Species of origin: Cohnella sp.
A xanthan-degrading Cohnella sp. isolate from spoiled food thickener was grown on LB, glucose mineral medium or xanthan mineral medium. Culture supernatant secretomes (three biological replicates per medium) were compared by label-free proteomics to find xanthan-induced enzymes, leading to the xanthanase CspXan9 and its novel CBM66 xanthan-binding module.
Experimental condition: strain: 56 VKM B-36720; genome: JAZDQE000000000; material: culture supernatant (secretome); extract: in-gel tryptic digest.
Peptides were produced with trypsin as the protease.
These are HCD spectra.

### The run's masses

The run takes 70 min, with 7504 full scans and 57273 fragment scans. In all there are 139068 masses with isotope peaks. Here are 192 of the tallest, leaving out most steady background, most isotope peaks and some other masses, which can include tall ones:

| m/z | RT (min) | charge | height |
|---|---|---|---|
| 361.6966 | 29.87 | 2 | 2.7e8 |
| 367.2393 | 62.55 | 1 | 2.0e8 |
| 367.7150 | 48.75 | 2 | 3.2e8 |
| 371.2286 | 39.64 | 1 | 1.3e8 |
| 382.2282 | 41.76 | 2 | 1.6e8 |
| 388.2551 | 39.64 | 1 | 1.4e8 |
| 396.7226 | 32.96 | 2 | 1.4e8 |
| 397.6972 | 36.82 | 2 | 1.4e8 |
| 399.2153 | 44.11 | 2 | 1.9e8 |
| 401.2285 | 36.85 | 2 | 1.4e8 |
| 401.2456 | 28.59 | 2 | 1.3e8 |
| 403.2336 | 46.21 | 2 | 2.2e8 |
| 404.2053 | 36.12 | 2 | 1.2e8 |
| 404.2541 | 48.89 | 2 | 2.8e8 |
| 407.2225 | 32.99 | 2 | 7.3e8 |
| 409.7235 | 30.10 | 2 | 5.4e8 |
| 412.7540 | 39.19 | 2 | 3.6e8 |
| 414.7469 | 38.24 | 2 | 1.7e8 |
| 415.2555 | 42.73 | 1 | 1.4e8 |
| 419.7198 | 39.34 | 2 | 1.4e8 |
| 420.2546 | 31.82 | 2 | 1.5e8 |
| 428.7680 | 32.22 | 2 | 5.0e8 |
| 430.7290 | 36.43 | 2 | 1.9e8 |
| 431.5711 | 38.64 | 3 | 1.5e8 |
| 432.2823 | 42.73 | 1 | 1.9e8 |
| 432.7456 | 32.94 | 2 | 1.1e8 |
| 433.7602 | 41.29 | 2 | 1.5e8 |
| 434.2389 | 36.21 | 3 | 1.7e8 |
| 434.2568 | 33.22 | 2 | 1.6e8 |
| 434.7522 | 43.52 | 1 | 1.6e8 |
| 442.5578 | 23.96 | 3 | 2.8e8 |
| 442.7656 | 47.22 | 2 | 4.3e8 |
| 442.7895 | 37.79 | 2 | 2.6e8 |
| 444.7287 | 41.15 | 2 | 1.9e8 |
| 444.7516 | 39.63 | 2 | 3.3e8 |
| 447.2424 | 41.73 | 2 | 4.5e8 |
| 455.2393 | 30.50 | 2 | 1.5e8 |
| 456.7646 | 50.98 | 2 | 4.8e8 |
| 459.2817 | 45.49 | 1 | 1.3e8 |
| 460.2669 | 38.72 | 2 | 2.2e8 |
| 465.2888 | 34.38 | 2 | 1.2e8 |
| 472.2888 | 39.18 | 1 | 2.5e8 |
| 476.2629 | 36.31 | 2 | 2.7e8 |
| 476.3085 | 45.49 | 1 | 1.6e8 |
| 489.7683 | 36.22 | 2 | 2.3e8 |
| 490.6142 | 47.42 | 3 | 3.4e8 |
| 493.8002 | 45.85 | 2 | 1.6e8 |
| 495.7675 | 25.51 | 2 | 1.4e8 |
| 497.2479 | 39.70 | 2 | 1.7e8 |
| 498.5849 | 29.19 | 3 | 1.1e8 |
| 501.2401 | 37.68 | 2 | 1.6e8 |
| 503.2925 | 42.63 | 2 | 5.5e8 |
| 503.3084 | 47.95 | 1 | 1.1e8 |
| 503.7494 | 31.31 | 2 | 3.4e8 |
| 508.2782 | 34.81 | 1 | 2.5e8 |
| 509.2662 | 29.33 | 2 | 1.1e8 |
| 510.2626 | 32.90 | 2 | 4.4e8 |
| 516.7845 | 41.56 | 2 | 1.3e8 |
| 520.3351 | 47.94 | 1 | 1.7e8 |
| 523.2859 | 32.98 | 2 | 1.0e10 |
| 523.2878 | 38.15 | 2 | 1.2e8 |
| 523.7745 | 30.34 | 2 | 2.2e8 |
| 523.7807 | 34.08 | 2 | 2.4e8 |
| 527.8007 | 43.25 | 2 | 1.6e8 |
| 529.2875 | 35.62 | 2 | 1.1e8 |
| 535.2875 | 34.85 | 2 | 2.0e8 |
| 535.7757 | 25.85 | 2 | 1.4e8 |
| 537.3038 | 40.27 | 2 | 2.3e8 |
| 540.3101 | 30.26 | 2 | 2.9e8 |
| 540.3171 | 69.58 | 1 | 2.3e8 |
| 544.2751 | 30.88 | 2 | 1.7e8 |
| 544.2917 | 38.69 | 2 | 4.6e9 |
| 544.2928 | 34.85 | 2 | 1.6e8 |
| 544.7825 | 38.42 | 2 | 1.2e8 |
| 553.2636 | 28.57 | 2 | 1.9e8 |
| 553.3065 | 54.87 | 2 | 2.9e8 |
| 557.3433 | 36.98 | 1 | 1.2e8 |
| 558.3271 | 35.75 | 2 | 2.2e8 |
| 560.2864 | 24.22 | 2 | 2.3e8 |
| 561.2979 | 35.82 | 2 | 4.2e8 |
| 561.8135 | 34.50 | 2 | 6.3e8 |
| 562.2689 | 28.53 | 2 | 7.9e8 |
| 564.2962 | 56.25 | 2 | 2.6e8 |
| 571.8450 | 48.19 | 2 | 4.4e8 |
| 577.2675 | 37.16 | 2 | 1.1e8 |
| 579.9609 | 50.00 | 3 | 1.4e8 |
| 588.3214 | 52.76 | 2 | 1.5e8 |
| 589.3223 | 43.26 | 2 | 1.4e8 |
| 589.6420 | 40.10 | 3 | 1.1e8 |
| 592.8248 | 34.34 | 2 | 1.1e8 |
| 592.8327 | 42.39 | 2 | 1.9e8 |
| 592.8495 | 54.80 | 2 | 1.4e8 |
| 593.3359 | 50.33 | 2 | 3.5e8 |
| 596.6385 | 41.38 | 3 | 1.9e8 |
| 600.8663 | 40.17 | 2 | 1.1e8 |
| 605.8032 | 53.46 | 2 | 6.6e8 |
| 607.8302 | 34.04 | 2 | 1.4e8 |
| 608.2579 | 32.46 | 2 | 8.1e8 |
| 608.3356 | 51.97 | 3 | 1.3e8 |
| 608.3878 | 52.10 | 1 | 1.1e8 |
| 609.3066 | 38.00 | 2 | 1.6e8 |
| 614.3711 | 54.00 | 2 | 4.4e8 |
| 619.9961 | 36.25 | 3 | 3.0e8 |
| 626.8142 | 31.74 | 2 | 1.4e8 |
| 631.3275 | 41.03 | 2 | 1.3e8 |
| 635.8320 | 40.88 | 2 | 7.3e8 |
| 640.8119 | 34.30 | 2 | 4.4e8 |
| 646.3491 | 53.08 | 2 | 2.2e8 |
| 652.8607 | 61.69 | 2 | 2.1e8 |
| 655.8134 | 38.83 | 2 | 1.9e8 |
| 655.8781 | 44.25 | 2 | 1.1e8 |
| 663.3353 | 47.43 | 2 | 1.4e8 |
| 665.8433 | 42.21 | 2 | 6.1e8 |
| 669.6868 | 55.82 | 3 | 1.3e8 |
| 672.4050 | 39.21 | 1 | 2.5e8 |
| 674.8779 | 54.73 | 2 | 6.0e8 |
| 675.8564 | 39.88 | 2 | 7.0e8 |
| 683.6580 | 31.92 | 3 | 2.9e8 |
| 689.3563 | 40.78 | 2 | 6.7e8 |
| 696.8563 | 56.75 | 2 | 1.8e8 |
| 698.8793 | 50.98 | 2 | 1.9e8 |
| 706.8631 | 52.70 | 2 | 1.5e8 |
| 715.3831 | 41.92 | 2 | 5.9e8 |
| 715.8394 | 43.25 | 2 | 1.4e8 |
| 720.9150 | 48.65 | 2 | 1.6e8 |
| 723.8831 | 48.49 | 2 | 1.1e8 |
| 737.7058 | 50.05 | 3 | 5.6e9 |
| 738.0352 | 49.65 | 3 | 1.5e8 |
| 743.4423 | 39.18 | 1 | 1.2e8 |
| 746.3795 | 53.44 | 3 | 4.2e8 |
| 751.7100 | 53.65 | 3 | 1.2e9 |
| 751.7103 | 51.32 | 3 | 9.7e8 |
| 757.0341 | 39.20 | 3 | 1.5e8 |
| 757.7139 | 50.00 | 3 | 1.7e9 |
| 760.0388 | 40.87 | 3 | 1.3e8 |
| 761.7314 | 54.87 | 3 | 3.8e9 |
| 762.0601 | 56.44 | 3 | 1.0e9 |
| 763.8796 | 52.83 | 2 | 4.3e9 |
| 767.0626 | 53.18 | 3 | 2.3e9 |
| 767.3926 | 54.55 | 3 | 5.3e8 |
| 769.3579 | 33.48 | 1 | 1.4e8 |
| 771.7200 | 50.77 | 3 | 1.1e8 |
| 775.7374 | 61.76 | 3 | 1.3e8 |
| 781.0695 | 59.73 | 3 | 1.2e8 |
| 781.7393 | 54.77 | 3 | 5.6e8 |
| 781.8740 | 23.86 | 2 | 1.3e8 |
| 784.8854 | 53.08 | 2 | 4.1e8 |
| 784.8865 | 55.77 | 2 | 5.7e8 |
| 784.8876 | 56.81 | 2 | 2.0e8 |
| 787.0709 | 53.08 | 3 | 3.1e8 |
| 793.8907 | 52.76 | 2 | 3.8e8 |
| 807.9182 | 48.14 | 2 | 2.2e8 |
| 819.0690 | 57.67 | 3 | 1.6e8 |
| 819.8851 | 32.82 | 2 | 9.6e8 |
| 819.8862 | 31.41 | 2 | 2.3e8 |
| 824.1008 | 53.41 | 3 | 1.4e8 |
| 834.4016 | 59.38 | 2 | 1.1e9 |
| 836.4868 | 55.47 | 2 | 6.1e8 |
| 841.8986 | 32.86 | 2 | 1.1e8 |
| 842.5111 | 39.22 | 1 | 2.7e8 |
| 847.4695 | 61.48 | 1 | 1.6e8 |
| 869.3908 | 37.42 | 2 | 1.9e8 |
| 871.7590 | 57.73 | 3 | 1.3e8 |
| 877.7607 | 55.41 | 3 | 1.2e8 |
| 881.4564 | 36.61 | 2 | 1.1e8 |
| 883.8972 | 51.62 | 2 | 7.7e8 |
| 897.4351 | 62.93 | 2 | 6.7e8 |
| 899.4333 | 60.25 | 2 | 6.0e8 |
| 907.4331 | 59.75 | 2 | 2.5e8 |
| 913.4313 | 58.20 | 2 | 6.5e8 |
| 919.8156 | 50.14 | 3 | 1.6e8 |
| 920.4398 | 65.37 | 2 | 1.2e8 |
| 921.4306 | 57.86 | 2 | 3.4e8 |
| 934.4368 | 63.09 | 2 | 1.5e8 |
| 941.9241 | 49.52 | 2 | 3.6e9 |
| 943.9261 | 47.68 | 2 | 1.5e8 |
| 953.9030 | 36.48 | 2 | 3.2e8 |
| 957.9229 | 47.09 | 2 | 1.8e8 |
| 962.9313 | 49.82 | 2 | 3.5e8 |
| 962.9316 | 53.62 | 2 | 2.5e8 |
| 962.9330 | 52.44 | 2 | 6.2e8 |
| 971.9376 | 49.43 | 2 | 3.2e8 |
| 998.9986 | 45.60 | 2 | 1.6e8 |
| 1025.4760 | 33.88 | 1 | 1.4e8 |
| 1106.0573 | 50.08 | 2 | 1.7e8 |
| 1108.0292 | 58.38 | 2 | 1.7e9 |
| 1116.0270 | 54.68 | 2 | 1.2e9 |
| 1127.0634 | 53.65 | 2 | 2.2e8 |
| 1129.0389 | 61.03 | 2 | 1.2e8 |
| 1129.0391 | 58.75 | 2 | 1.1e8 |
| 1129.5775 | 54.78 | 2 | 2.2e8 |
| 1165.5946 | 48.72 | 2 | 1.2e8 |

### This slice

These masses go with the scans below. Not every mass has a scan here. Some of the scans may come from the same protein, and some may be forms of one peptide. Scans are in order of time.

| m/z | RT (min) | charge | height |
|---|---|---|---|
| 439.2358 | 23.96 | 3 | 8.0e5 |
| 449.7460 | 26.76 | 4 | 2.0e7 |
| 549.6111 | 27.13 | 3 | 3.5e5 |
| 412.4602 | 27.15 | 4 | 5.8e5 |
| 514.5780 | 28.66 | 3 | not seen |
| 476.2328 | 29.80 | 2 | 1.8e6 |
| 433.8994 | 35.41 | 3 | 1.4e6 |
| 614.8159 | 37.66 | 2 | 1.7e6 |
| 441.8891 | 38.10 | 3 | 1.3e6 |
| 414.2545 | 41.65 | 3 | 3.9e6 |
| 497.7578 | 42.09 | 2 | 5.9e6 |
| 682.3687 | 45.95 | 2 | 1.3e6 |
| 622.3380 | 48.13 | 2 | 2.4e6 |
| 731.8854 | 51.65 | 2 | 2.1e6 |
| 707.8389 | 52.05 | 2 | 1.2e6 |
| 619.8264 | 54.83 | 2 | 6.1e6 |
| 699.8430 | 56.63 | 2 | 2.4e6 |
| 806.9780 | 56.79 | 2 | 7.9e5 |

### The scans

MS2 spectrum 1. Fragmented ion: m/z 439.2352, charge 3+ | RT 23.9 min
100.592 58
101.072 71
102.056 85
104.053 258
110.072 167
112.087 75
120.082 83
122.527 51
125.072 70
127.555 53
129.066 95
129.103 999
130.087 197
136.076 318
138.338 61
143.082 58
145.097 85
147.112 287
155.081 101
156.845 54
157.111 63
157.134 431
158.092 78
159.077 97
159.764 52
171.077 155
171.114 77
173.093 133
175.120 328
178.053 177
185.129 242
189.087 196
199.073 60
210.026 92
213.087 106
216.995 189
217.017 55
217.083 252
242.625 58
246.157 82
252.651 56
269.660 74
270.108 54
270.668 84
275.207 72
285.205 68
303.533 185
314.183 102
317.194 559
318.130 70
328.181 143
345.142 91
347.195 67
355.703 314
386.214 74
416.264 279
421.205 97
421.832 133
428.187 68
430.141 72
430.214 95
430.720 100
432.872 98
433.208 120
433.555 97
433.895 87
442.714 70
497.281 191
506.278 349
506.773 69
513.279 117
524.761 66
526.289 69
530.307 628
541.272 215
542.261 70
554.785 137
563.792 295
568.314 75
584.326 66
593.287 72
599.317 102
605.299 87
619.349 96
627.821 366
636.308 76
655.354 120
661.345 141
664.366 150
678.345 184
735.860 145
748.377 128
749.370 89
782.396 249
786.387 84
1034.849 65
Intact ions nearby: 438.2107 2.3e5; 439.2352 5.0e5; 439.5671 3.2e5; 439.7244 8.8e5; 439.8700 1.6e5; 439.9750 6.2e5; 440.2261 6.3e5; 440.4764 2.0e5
Identified fragments: y1 +R 175.120, y2 +A 246.157, y3 +A 317.194, y4 +V 416.264, y5 +N 530.307, y6 +M 661.345, y7 +S 748.377, b2 +RK 285.205, b4 +PD 497.281, b5 +A 568.314, b6 +S 655.354, b6++ 328.181, b7 +M 786.387, y1-H2O 157.111, y1-NH3 158.092, y5-NH3 513.279, precursor-NH3+++ 433.555, immonium M 104.053, immonium R-NH3 112.087
What it could be:
1. RKPDASMNVAAR (prob. 99%)

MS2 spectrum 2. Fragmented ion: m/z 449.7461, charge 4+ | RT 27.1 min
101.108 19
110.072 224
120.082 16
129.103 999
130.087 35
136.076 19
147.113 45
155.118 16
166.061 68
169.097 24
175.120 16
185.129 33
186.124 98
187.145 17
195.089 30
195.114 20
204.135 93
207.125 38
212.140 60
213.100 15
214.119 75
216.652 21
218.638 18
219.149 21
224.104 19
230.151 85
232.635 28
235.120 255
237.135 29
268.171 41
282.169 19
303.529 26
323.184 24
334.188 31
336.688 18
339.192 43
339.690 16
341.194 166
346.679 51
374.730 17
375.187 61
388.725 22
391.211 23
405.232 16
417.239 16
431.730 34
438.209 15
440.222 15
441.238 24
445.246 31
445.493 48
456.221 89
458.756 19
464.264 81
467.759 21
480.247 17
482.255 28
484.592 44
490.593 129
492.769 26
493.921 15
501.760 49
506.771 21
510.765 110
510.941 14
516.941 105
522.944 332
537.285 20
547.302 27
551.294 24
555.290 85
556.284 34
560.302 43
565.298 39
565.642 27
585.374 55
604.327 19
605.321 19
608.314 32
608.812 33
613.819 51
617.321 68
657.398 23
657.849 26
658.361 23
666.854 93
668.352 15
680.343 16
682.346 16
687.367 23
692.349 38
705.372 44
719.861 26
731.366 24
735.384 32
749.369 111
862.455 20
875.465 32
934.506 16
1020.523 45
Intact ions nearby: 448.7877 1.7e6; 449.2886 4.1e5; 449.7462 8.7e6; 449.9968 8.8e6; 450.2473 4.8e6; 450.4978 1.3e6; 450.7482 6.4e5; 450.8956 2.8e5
Identified fragments: y1 +K 147.113, y2 +G 204.135, y8++ 388.725, y10 +TG 934.506, y10++ 467.759, b6 692.349, b6++ 346.679, b7 +G 749.369, b7++ 375.187, b8 +L 862.455, b8++ 431.730, b9++ +T 482.255, b10 +G 1020.523, b10++ 510.765, y1-H2O 129.103, y1-NH3 130.087, y2-H2O 186.124, b3-H2O++ 195.089, b7-H2O 731.366, b10-H2O++ 501.760, b13-H2O++ 658.361, a1 101.108
What it could be:
1. KMM[Oxidation]TALGLTGLSLMAGGK (prob. 60%)
2. KM[Oxidation]MTALGLTGLSLMAGGK (prob. 30%)
Positional isomers that this scan does not fully resolve.

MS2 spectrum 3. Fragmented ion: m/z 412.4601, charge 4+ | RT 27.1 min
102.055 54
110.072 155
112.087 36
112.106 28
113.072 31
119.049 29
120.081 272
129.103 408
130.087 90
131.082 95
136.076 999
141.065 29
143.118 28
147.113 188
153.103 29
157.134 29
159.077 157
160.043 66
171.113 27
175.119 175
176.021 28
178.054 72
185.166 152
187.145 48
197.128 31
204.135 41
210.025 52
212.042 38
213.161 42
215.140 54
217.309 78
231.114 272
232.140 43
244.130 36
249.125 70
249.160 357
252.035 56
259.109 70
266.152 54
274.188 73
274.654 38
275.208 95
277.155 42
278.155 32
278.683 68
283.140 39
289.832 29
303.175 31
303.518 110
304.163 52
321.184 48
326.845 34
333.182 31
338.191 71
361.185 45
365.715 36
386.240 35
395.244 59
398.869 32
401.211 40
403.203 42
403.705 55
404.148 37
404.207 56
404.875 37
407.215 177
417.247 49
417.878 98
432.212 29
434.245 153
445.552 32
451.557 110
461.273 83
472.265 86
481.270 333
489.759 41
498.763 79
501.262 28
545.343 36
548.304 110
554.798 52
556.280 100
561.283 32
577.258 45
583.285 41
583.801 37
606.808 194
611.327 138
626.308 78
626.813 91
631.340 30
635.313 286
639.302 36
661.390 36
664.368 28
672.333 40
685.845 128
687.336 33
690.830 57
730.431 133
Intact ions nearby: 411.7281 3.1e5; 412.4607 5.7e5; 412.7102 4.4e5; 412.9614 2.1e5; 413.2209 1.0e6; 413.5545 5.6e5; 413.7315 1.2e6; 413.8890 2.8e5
Identified fragments: y1 +R 175.119, y2 +E 304.163, y3 +I 417.247, y4 +K 545.343, y6 +GQ 730.431, y6++ 365.715, y7++ +H 434.245, y7+++ 289.832, y8++ +E 498.763, y9++ +D 556.280, y10++ +T 606.808, y10+++ 404.875, y11++ +G 635.313, y12++ +T 685.845, b2 +YL 277.155, b12++ 672.333, y8-H2O++ 489.759, y11-H2O++ 626.308, a2 249.160, immonium E 102.055, immonium H 110.072, immonium R-NH3 112.087, immonium Y 136.076, y11-H2O++ M+1 626.813
What it could be:
1. YLTGTDEHGQKIER (prob. 99%)

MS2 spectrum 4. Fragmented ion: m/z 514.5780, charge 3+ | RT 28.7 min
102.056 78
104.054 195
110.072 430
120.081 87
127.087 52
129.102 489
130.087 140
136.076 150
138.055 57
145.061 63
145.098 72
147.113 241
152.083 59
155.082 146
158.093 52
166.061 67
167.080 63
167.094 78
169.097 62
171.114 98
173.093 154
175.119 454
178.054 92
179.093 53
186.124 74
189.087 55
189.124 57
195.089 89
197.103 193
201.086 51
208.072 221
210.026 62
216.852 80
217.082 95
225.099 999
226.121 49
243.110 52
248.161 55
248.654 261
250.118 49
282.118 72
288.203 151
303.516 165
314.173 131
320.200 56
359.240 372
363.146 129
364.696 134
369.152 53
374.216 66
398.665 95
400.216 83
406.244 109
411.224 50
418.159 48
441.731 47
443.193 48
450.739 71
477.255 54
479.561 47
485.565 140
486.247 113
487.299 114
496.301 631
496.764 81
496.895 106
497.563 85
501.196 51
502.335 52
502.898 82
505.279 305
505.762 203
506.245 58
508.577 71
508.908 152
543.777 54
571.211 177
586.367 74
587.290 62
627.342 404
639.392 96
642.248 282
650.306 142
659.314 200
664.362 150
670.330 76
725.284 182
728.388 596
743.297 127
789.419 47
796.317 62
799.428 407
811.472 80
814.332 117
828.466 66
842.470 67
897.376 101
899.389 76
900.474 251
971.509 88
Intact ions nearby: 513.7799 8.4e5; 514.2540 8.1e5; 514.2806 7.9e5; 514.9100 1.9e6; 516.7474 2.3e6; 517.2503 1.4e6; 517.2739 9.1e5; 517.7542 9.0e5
Identified fragments: y1 +R 175.119, y2 +I 288.203, y3 +A 359.240, y4 +H 496.301, y4++ 248.654, y5 +M 627.342, y5++ 314.173, y6 +T 728.388, y6++ 364.696, y7 +A 799.428, y7++ 400.216, y8 +T 900.474, y8++ 450.739, y9 +A 971.509, y10++ +D 543.777, y11++ +S 587.290, y13++ +GS 659.314, y14+++ +H 485.565, b2 +SH 225.099, b3 +G 282.118, b4 +S 369.152, b6 +SD 571.211, b7 +A 642.248, b8 +T 743.297, b9 +A 814.332, y1-NH3 158.093, y8-H2O++ 441.731, y9-H2O++ 477.255, y13-H2O++ 650.306, b8-H2O 725.284, b8-H2O++ 363.146, b9-H2O 796.317, b9-H2O++ 398.665, b10-H2O 897.376, a2 197.103, precursor-H2O+++ 508.577, int GS 145.061, int AT-CO 145.098, int AT-H2O 155.082, int HG-CO 167.094, int AT 173.093, int HG 195.089, immonium M 104.054, immonium H 110.072
What it could be:
1. SHGSSDATATMHAIR (prob. 99%)

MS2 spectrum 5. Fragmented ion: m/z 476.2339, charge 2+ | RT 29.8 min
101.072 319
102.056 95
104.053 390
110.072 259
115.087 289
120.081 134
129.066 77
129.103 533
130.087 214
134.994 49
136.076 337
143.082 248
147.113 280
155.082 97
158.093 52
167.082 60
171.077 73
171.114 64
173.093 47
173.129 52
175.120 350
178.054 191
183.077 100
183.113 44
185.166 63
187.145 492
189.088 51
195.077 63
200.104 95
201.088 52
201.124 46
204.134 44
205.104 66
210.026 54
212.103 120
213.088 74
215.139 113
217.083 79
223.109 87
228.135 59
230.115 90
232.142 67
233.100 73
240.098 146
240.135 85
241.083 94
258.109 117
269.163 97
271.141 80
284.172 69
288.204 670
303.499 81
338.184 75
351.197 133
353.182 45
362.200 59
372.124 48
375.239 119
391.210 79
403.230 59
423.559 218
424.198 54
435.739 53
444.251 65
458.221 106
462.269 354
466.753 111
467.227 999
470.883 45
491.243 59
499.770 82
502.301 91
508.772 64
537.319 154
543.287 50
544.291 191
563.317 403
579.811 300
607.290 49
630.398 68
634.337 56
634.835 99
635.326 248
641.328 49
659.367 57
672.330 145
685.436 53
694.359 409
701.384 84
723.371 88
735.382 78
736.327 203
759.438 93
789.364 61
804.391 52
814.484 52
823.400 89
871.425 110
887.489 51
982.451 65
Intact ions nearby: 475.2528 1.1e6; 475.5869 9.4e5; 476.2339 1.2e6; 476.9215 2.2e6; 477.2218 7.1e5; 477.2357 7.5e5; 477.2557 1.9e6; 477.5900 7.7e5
Identified fragments: y1 +R 175.120, y2 +L 288.204, y3 +S 375.239, y4 +S 462.269, y5 +T 563.317, y6 +M 694.359, y7 +E 823.400, b2 +QE 258.109, y1-NH3 158.093, b2-H2O 240.098, b2-NH3 241.083, b3-NH3 372.124, a1 101.072, a2 230.115, precursor-H2O++ 467.227, immonium E 102.056, immonium M 104.053
What it could be:
1. QEMTSSLR (prob. 99%)
Another precursor seems to contribute: AAQAAEQEKVDLR (3+), giving b2 143.082, b3 271.141, y3 403.230, y4 502.301, y5 630.398, y6 759.438

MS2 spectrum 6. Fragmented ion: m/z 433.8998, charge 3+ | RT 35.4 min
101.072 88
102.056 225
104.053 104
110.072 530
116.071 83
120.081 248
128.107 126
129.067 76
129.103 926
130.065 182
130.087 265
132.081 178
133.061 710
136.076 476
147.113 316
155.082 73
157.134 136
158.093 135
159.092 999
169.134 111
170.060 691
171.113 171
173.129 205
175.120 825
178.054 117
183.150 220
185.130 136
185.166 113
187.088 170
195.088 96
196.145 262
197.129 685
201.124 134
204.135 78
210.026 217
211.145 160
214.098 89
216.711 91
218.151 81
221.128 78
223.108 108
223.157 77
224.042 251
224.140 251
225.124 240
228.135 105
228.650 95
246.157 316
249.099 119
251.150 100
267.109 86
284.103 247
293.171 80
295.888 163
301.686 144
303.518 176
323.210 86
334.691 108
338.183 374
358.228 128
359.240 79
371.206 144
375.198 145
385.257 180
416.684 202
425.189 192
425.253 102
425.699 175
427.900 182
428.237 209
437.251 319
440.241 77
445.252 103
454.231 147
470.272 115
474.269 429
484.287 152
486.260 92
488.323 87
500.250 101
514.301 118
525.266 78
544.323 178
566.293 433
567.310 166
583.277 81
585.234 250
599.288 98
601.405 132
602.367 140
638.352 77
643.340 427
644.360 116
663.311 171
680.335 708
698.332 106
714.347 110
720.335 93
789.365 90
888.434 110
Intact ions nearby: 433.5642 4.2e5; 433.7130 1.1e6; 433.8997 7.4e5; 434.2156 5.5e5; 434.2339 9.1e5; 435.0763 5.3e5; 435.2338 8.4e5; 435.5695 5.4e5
Identified fragments: y1 +R 175.120, y2 +A 246.157, y3 +E 375.198, y4 +V 474.269, y5 +K 602.367, y5++ 301.686, y6++ +L 358.228, b2 +HG 195.088, b5 +QFD 585.234, b6 +L 698.332, y1-NH3 158.093, y5-NH3++ 293.171, precursor-H2O+++ 427.900, immonium Q 101.072, immonium E 102.056, immonium H 110.072, immonium F 120.081, precursor-H2O+++ M+1 428.237
What it could be:
1. HGQFDLKVEAR (prob. 99%)

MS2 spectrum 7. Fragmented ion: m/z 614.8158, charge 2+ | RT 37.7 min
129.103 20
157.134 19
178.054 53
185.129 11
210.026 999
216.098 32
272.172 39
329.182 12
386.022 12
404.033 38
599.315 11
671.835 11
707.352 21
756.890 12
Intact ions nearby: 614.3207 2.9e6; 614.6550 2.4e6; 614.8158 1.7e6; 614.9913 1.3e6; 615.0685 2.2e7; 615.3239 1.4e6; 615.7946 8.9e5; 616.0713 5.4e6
Identified fragments: y2 +PR 272.172, b2 +AL 185.129, a2 157.134
What it could be:
1. ALDEATQIDPR (prob. 60%)
2. another sequence or form (prob. 40%)

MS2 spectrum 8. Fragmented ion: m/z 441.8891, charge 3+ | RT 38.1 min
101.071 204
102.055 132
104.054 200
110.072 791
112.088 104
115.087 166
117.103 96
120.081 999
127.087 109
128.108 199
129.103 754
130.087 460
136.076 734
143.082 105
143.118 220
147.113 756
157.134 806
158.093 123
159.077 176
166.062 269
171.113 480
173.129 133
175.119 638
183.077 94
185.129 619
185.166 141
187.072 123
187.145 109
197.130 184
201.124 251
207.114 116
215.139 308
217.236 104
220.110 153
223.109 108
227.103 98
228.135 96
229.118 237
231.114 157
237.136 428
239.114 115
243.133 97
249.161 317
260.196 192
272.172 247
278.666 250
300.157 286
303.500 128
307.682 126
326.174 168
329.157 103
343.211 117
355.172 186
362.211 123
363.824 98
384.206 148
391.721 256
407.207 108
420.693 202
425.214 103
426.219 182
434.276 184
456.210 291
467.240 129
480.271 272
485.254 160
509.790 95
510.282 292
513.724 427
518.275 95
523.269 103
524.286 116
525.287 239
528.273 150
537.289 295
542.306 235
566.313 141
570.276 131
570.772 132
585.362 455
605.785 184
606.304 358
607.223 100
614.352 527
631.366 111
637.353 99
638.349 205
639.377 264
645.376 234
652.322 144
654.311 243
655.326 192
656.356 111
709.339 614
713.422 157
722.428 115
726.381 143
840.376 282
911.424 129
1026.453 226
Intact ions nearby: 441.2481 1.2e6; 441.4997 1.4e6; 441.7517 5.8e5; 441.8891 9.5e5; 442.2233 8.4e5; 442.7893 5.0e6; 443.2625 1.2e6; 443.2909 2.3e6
Identified fragments: y1 +R 175.119, y2 +P 272.172, y3 +A 343.211, y4 +H 480.271, y6 +GD 652.322, y7 +G 709.339, y7++ 355.172, y8 +M 840.376, y8++ 420.693, y9 +A 911.424, y9++ 456.210, y10 +D 1026.453, y10++ 513.724, y11++ +I 570.276, y12++ +A 605.785, b2 +IA 185.129, y1-NH3 158.093, a2 157.134, int AID 300.157, immonium M 104.054, immonium H 110.072, immonium R-NH3 112.088, y11++ M+1 570.772
What it could be:
1. IAIDAMGGDHAPR (prob. 99%)

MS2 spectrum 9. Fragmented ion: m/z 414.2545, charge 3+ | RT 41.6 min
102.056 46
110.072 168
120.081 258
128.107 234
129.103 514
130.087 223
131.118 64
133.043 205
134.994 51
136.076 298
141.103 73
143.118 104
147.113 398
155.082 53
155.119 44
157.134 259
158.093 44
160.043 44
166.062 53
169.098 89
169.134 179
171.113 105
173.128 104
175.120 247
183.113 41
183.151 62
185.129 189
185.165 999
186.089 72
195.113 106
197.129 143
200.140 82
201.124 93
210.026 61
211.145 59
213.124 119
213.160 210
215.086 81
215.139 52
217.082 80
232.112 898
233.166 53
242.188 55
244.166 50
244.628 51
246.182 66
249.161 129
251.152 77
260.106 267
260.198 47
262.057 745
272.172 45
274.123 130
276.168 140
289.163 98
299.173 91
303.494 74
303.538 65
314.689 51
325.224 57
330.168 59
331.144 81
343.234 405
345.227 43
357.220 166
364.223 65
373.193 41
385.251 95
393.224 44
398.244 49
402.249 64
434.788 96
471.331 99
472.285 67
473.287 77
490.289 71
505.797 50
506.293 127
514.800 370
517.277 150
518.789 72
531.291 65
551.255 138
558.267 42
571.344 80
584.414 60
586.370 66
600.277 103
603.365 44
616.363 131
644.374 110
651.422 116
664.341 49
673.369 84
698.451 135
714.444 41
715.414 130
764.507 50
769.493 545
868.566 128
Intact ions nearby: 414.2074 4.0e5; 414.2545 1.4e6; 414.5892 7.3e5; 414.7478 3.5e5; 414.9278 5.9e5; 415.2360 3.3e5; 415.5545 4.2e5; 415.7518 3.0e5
Identified fragments: y1 +K 147.113, y2 +V 246.182, y3 +P 343.234, y4 +K 471.331, y5 +L 584.414, y6 +N 698.451, y7 +A 769.493, y7++ 385.251, y8 +V 868.566, y8++ 434.788, y9++ +C[Carbamidomethyl] 514.800, y10++ +I 571.344, b2 +VI 213.160, b3 +C[Carbamidomethyl] 373.193, y1-H2O 129.103, y1-NH3 130.087, y3-H2O 325.224, y9-NH3++ 506.293, a2 185.165, int ANL 299.173, int C[Carbamidomethyl]VA 331.144, int VANL 398.244, immonium C(cam) 133.043
What it could be:
1. VIC[Carbamidomethyl]VANLKPVK (prob. 99%)

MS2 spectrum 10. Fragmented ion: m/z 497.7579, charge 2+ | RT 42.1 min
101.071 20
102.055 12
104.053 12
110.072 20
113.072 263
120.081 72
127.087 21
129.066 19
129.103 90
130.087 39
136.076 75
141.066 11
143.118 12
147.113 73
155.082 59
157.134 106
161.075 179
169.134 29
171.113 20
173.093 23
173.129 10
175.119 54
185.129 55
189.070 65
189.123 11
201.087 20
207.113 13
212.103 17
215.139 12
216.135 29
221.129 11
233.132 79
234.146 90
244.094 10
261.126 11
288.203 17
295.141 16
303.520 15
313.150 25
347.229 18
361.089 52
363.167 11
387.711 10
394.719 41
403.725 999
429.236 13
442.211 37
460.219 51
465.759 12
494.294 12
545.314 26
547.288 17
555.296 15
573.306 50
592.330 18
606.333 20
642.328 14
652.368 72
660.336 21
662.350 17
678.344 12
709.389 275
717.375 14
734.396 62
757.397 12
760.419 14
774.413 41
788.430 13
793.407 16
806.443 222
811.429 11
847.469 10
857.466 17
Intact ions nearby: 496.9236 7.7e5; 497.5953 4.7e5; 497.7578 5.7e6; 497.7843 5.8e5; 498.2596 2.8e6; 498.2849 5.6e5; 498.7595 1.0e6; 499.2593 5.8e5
Identified fragments: y1 +K 147.113, y2 +S 234.146, y3 +I 347.229, y4 +F 494.294, y6 +GT 652.368, y7 +G 709.389, y8 +P 806.443, y8++ 403.725, b2 +GM 189.070, y1-H2O 129.103, y1-NH3 130.087, y2-H2O 216.135, y8-H2O 788.430, y8-H2O++ 394.719, a2 161.075, int PG-CO 127.087, int PG 155.082, int PGG 212.103, int PGGT 313.150, int GGTF 363.167, int PGGTF 460.219, int PGGTFI 573.306, immonium M 104.053, immonium F 120.081
What it could be:
1. GMPGGTFISK (prob. 99%)

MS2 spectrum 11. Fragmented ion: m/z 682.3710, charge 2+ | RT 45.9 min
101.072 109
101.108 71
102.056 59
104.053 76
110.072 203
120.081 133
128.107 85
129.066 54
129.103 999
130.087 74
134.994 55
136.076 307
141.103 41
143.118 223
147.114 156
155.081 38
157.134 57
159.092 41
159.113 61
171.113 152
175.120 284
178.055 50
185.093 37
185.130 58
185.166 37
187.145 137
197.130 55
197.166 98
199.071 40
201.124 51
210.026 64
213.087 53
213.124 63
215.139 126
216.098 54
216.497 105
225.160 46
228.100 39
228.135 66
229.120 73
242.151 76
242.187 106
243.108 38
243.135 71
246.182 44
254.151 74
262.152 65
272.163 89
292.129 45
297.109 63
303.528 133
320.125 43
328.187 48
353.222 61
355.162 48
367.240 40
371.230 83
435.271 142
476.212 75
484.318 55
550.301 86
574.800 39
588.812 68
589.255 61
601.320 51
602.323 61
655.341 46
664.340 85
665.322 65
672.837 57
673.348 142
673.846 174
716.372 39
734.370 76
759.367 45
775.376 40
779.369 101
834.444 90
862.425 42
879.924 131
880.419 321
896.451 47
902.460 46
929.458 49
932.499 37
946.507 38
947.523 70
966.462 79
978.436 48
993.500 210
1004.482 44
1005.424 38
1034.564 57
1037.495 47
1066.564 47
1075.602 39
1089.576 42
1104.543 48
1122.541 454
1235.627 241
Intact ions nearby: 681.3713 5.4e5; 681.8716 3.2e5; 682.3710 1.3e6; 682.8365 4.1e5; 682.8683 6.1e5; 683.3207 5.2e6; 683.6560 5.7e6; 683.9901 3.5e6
Identified fragments: nothing assigned
What it could be: no reliable match

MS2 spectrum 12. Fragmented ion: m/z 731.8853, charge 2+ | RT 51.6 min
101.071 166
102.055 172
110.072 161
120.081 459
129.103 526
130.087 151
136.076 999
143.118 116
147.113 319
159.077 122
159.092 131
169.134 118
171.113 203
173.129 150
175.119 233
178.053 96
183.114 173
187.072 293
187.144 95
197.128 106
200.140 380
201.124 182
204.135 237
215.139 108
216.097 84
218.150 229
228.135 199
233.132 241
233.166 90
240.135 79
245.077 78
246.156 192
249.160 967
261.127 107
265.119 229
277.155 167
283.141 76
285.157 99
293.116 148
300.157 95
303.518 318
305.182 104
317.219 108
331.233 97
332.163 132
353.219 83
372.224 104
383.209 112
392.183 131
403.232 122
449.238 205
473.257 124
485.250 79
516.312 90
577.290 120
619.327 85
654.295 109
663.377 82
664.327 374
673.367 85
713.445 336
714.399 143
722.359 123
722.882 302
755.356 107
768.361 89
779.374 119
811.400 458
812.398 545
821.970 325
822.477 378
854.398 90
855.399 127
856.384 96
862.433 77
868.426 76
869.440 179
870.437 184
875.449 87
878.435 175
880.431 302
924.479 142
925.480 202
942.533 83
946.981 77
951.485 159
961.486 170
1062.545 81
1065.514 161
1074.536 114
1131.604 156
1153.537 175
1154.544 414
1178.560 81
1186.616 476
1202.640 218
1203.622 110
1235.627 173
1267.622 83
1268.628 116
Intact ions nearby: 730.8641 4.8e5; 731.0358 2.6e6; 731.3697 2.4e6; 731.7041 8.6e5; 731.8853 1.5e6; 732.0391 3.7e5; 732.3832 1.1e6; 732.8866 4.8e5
Identified fragments: y1 +K 147.113, y2 +A 218.150, y3 +L 331.233, y6 +PWV 713.445, y8 +TQ 942.533, y10 +DE 1186.616, b2 +YI 277.155, b3 +D 392.183, y1-H2O 129.103, y1-NH3 130.087, y2-H2O 200.140, y2-NH3 201.124, a2 249.160, precursor-H2O++ 722.882, int PWV 383.209, immonium Q 101.071, immonium E 102.055, immonium Y 136.076, immonium W 159.092
What it could be:
1. YIDETQPWVLAK (prob. 99%)

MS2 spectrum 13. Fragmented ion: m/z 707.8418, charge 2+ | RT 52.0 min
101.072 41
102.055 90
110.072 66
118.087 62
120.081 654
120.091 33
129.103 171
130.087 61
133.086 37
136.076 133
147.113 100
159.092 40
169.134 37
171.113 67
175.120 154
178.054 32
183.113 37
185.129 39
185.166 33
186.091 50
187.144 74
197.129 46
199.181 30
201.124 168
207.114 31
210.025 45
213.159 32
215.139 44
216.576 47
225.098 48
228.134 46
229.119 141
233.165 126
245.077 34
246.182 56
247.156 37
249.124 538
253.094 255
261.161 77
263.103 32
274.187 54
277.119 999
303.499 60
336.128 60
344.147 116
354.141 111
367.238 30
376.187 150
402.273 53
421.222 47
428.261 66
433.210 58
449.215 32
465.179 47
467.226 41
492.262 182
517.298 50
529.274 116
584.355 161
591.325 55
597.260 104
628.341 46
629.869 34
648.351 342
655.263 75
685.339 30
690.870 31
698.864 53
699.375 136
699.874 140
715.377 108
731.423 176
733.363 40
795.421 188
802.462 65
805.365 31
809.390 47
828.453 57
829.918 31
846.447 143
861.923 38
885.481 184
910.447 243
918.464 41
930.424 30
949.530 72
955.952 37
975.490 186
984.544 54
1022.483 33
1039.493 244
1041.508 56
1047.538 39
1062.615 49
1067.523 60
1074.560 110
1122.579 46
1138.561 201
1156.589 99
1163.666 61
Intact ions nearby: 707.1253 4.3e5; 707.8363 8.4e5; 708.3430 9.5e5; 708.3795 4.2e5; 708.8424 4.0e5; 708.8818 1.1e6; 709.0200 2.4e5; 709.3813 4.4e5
Identified fragments: y1 +R 175.120, y2 +V 274.187, y3 +M[Oxidation] 421.222, y4 +A 492.262, y5 +V 591.325, y6 +G 648.351, y7 +F 795.421, y8 +D 910.447, y9 +E 1039.493, y10 +V 1138.561, b2 +FE 277.119, b3 +V 376.187, y4-CH4SO 428.261, y6-CH4SO 584.355, y7-CH4SO 731.423, y8-CH4SO 846.447, y9-CH4SO 975.490, y10-CH4SO 1074.560, a2 249.124, int VA 171.113, int EV-CO 201.124, int GVA 228.134, int EV 229.119, int ED 245.077, int DF 263.103, int VED 344.147, immonium E 102.055, immonium F 120.081
What it could be:
1. FEVEDFGVAM[Oxidation]VR (prob. 99%)

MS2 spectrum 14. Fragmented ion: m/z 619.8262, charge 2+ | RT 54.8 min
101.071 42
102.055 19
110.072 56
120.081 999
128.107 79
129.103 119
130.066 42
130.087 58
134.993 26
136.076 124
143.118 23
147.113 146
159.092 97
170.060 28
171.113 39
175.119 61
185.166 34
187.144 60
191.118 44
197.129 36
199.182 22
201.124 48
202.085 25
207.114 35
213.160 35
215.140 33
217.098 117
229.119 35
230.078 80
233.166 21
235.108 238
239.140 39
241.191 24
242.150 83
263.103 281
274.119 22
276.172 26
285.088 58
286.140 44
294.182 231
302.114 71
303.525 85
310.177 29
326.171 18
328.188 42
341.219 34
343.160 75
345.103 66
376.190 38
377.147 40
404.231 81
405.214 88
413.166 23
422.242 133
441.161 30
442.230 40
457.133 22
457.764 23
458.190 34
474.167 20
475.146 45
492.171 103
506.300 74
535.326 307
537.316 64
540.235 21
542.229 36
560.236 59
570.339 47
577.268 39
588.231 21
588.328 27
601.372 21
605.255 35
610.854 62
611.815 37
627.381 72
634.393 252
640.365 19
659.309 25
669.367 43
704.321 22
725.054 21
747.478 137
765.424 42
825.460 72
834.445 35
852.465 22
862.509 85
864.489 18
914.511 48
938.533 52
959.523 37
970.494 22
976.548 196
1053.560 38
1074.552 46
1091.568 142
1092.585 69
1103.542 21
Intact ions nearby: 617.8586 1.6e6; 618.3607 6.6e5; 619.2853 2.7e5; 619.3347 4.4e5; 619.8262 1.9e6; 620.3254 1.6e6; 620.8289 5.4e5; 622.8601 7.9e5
Identified fragments: y1 +K 147.113, y2 +F 294.182, y3 +Q 422.242, y4 +L 535.326, y5 +V 634.393, y6 +L 747.478, y7 +D 862.509, y8 +N 976.548, y9 +D 1091.568, b2 +FD 263.103, b3 +N 377.147, b4 +D 492.171, b5 +L 605.255, b6 +V 704.321, y1-H2O 129.103, y1-NH3 130.087, y2-H2O 276.172, y3-H2O 404.231, y3-NH3 405.214, y8-NH3 959.523, y9-NH3 1074.552, b4-H2O 474.167, b4-NH3 475.146, b5-NH3 588.231, a2 235.108, int LV-CO 185.166, int DL-CO 201.124, int LV 213.160, int DL 229.119, int DN 230.078, int LQ 242.150, int DLV 328.188, int VLQ 341.219, int NDL 343.160, int DND 345.103, int NDLV 442.230, int DNDL 458.190, immonium Q 101.071, immonium F 120.081
What it could be:
1. FDNDLVLQFK (prob. 99%)

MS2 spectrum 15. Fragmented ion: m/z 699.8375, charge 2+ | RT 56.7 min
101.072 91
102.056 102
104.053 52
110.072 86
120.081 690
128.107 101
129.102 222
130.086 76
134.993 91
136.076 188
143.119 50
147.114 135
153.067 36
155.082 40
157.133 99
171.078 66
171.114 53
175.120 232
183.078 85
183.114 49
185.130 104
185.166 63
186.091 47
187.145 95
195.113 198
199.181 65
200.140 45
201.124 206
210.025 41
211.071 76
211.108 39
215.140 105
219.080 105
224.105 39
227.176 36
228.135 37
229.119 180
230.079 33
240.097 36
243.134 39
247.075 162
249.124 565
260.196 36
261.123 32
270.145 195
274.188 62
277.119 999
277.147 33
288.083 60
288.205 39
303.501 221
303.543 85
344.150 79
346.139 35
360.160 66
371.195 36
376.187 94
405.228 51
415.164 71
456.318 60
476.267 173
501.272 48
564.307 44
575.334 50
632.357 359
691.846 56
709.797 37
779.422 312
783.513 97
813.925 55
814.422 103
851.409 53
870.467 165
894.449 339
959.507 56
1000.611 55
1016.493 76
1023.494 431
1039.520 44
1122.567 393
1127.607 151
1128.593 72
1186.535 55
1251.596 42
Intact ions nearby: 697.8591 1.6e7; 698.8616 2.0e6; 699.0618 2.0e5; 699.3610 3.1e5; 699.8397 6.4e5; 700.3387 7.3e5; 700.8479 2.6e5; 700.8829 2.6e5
Compared with scan 13, the neutral mass is about 16.01 Da lighter. The peaks in common include scan 13's b2, b3, y1 and y2. Shifted by that mass: that scan's y6 to 632.357, y7 to 779.422, y8 to 894.449, y9 to 1023.494, y10 to 1122.567.
Identified fragments: y1 +R 175.120, y2 +V 274.188, y3 +M 405.228, y4 +A 476.267, y5 +V 575.334, y6 +G 632.357, y7 +F 779.422, y8 +D 894.449, y9 +E 1023.494, y10 +V 1122.567, y11 +E 1251.596, b2 +FE 277.119, b3 +V 376.187, a2 249.124, int VA-CO 143.119, int VA 171.114, int EV-CO 201.124, int EV-H2O 211.108, int GVA 228.135, int EV 229.119, immonium E 102.056, immonium M 104.053, immonium F 120.081
What it could be:
1. FEVEDFGVAMVR (prob. 90%)

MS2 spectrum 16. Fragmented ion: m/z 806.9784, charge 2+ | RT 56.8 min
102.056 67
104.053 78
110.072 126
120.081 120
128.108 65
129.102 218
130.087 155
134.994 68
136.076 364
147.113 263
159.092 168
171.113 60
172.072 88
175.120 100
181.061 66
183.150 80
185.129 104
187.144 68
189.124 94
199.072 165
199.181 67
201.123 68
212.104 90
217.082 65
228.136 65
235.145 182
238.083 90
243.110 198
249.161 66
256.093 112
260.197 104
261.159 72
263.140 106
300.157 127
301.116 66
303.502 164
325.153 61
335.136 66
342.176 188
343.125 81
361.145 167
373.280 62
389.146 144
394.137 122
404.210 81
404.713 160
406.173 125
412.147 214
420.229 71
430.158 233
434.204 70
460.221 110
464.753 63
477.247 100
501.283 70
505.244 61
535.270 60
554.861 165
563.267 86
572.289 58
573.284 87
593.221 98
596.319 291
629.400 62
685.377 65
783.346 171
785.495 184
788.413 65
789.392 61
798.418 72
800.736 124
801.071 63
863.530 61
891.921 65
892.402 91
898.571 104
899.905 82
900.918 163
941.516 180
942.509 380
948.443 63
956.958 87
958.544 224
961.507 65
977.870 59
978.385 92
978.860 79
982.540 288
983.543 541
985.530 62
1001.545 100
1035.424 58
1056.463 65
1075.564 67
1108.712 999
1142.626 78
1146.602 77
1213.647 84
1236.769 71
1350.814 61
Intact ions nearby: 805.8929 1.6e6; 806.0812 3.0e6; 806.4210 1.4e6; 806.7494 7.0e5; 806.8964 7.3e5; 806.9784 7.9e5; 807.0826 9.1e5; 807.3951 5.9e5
Identified fragments: y1 +K 147.113, y6 629.400, y8 +GV 785.495, y9 +L 898.571, y11 +PL 1108.712, y11++ 554.861, y13 +GA 1236.769, y14 +N 1350.814, b2 +VY 263.140, b4 +NG 434.204, b5 +A 505.244, y1-H2O 129.102, y1-NH3 130.087, a2 235.145, a5 477.247, int NGA 243.110, int YNG 335.136, int YNGA 406.173, immonium Y 136.076
What it could be:
1. VYNGAPLLGVNGLVVK (prob. 95%)

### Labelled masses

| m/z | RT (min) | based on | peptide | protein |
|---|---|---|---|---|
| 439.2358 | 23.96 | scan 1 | RKPDASMNVAAR | plsX |
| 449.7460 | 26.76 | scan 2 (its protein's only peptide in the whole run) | KMM[Oxidation]TALGLTGLSLMAGGK (site uncertain) | Uncharacterized protein (A0A3D9KFW9) (rests on one peptide) |
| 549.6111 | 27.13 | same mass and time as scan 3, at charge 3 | YLTGTDEHGQKIER | metG |
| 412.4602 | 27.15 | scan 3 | YLTGTDEHGQKIER | metG |
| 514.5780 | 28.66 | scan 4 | SHGSSDATATMHAIR | plsX |
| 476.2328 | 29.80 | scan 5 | QEMTSSLR | plsX |
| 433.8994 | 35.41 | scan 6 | HGQFDLKVEAR | hisB |
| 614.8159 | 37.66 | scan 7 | ALDEATQIDPR (uncertain) | hisB, if the peptide is right |
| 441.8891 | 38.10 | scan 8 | IAIDAMGGDHAPR | plsX |
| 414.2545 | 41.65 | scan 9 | VIC[Carbamidomethyl]VANLKPVK | metG |
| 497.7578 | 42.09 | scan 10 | GMPGGTFISK | Gfo/Idh/MocA family oxidoreductase (A0ABT6TKQ2) |
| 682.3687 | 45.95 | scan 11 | unknown | - |
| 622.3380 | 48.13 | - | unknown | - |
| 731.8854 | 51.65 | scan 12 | YIDETQPWVLAK | metG |
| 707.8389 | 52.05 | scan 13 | FEVEDFGVAM[Oxidation]VR | Gfo/Idh/MocA family oxidoreductase (A0ABT6TKQ2) |
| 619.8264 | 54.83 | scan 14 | FDNDLVLQFK | Gfo/Idh/MocA family oxidoreductase (A0ABT6TKQ2) |
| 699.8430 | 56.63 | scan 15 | FEVEDFGVAMVR | Gfo/Idh/MocA family oxidoreductase (A0ABT6TKQ2) |
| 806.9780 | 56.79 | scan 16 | VYNGAPLLGVNGLVVK | plsX |

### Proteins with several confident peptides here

- Scans 1, 4, 5, 8 and 16: 5 peptides of Phosphate acyltransferase (plsX, A0ABT6TI77, Cohnella hashimotonis). These scans cover residues 3-15, 75-86, 248-255 and 278-308 of its 329 residues.
- Scans 3, 9 and 12: 3 peptides of Methionine--tRNA ligase (metG, A0ABT6TER2, Cohnella hashimotonis). These scans cover residues 48-61, 436-447 and 629-639 of its 674 residues.
- Scans 10, 13, 14 and 15: 3 peptides of Gfo/Idh/MocA family oxidoreductase (KB449_20855, A0ABT6TKQ2, Cohnella hashimotonis). These scans cover residues 161-170 and 222-243 of its 361 residues.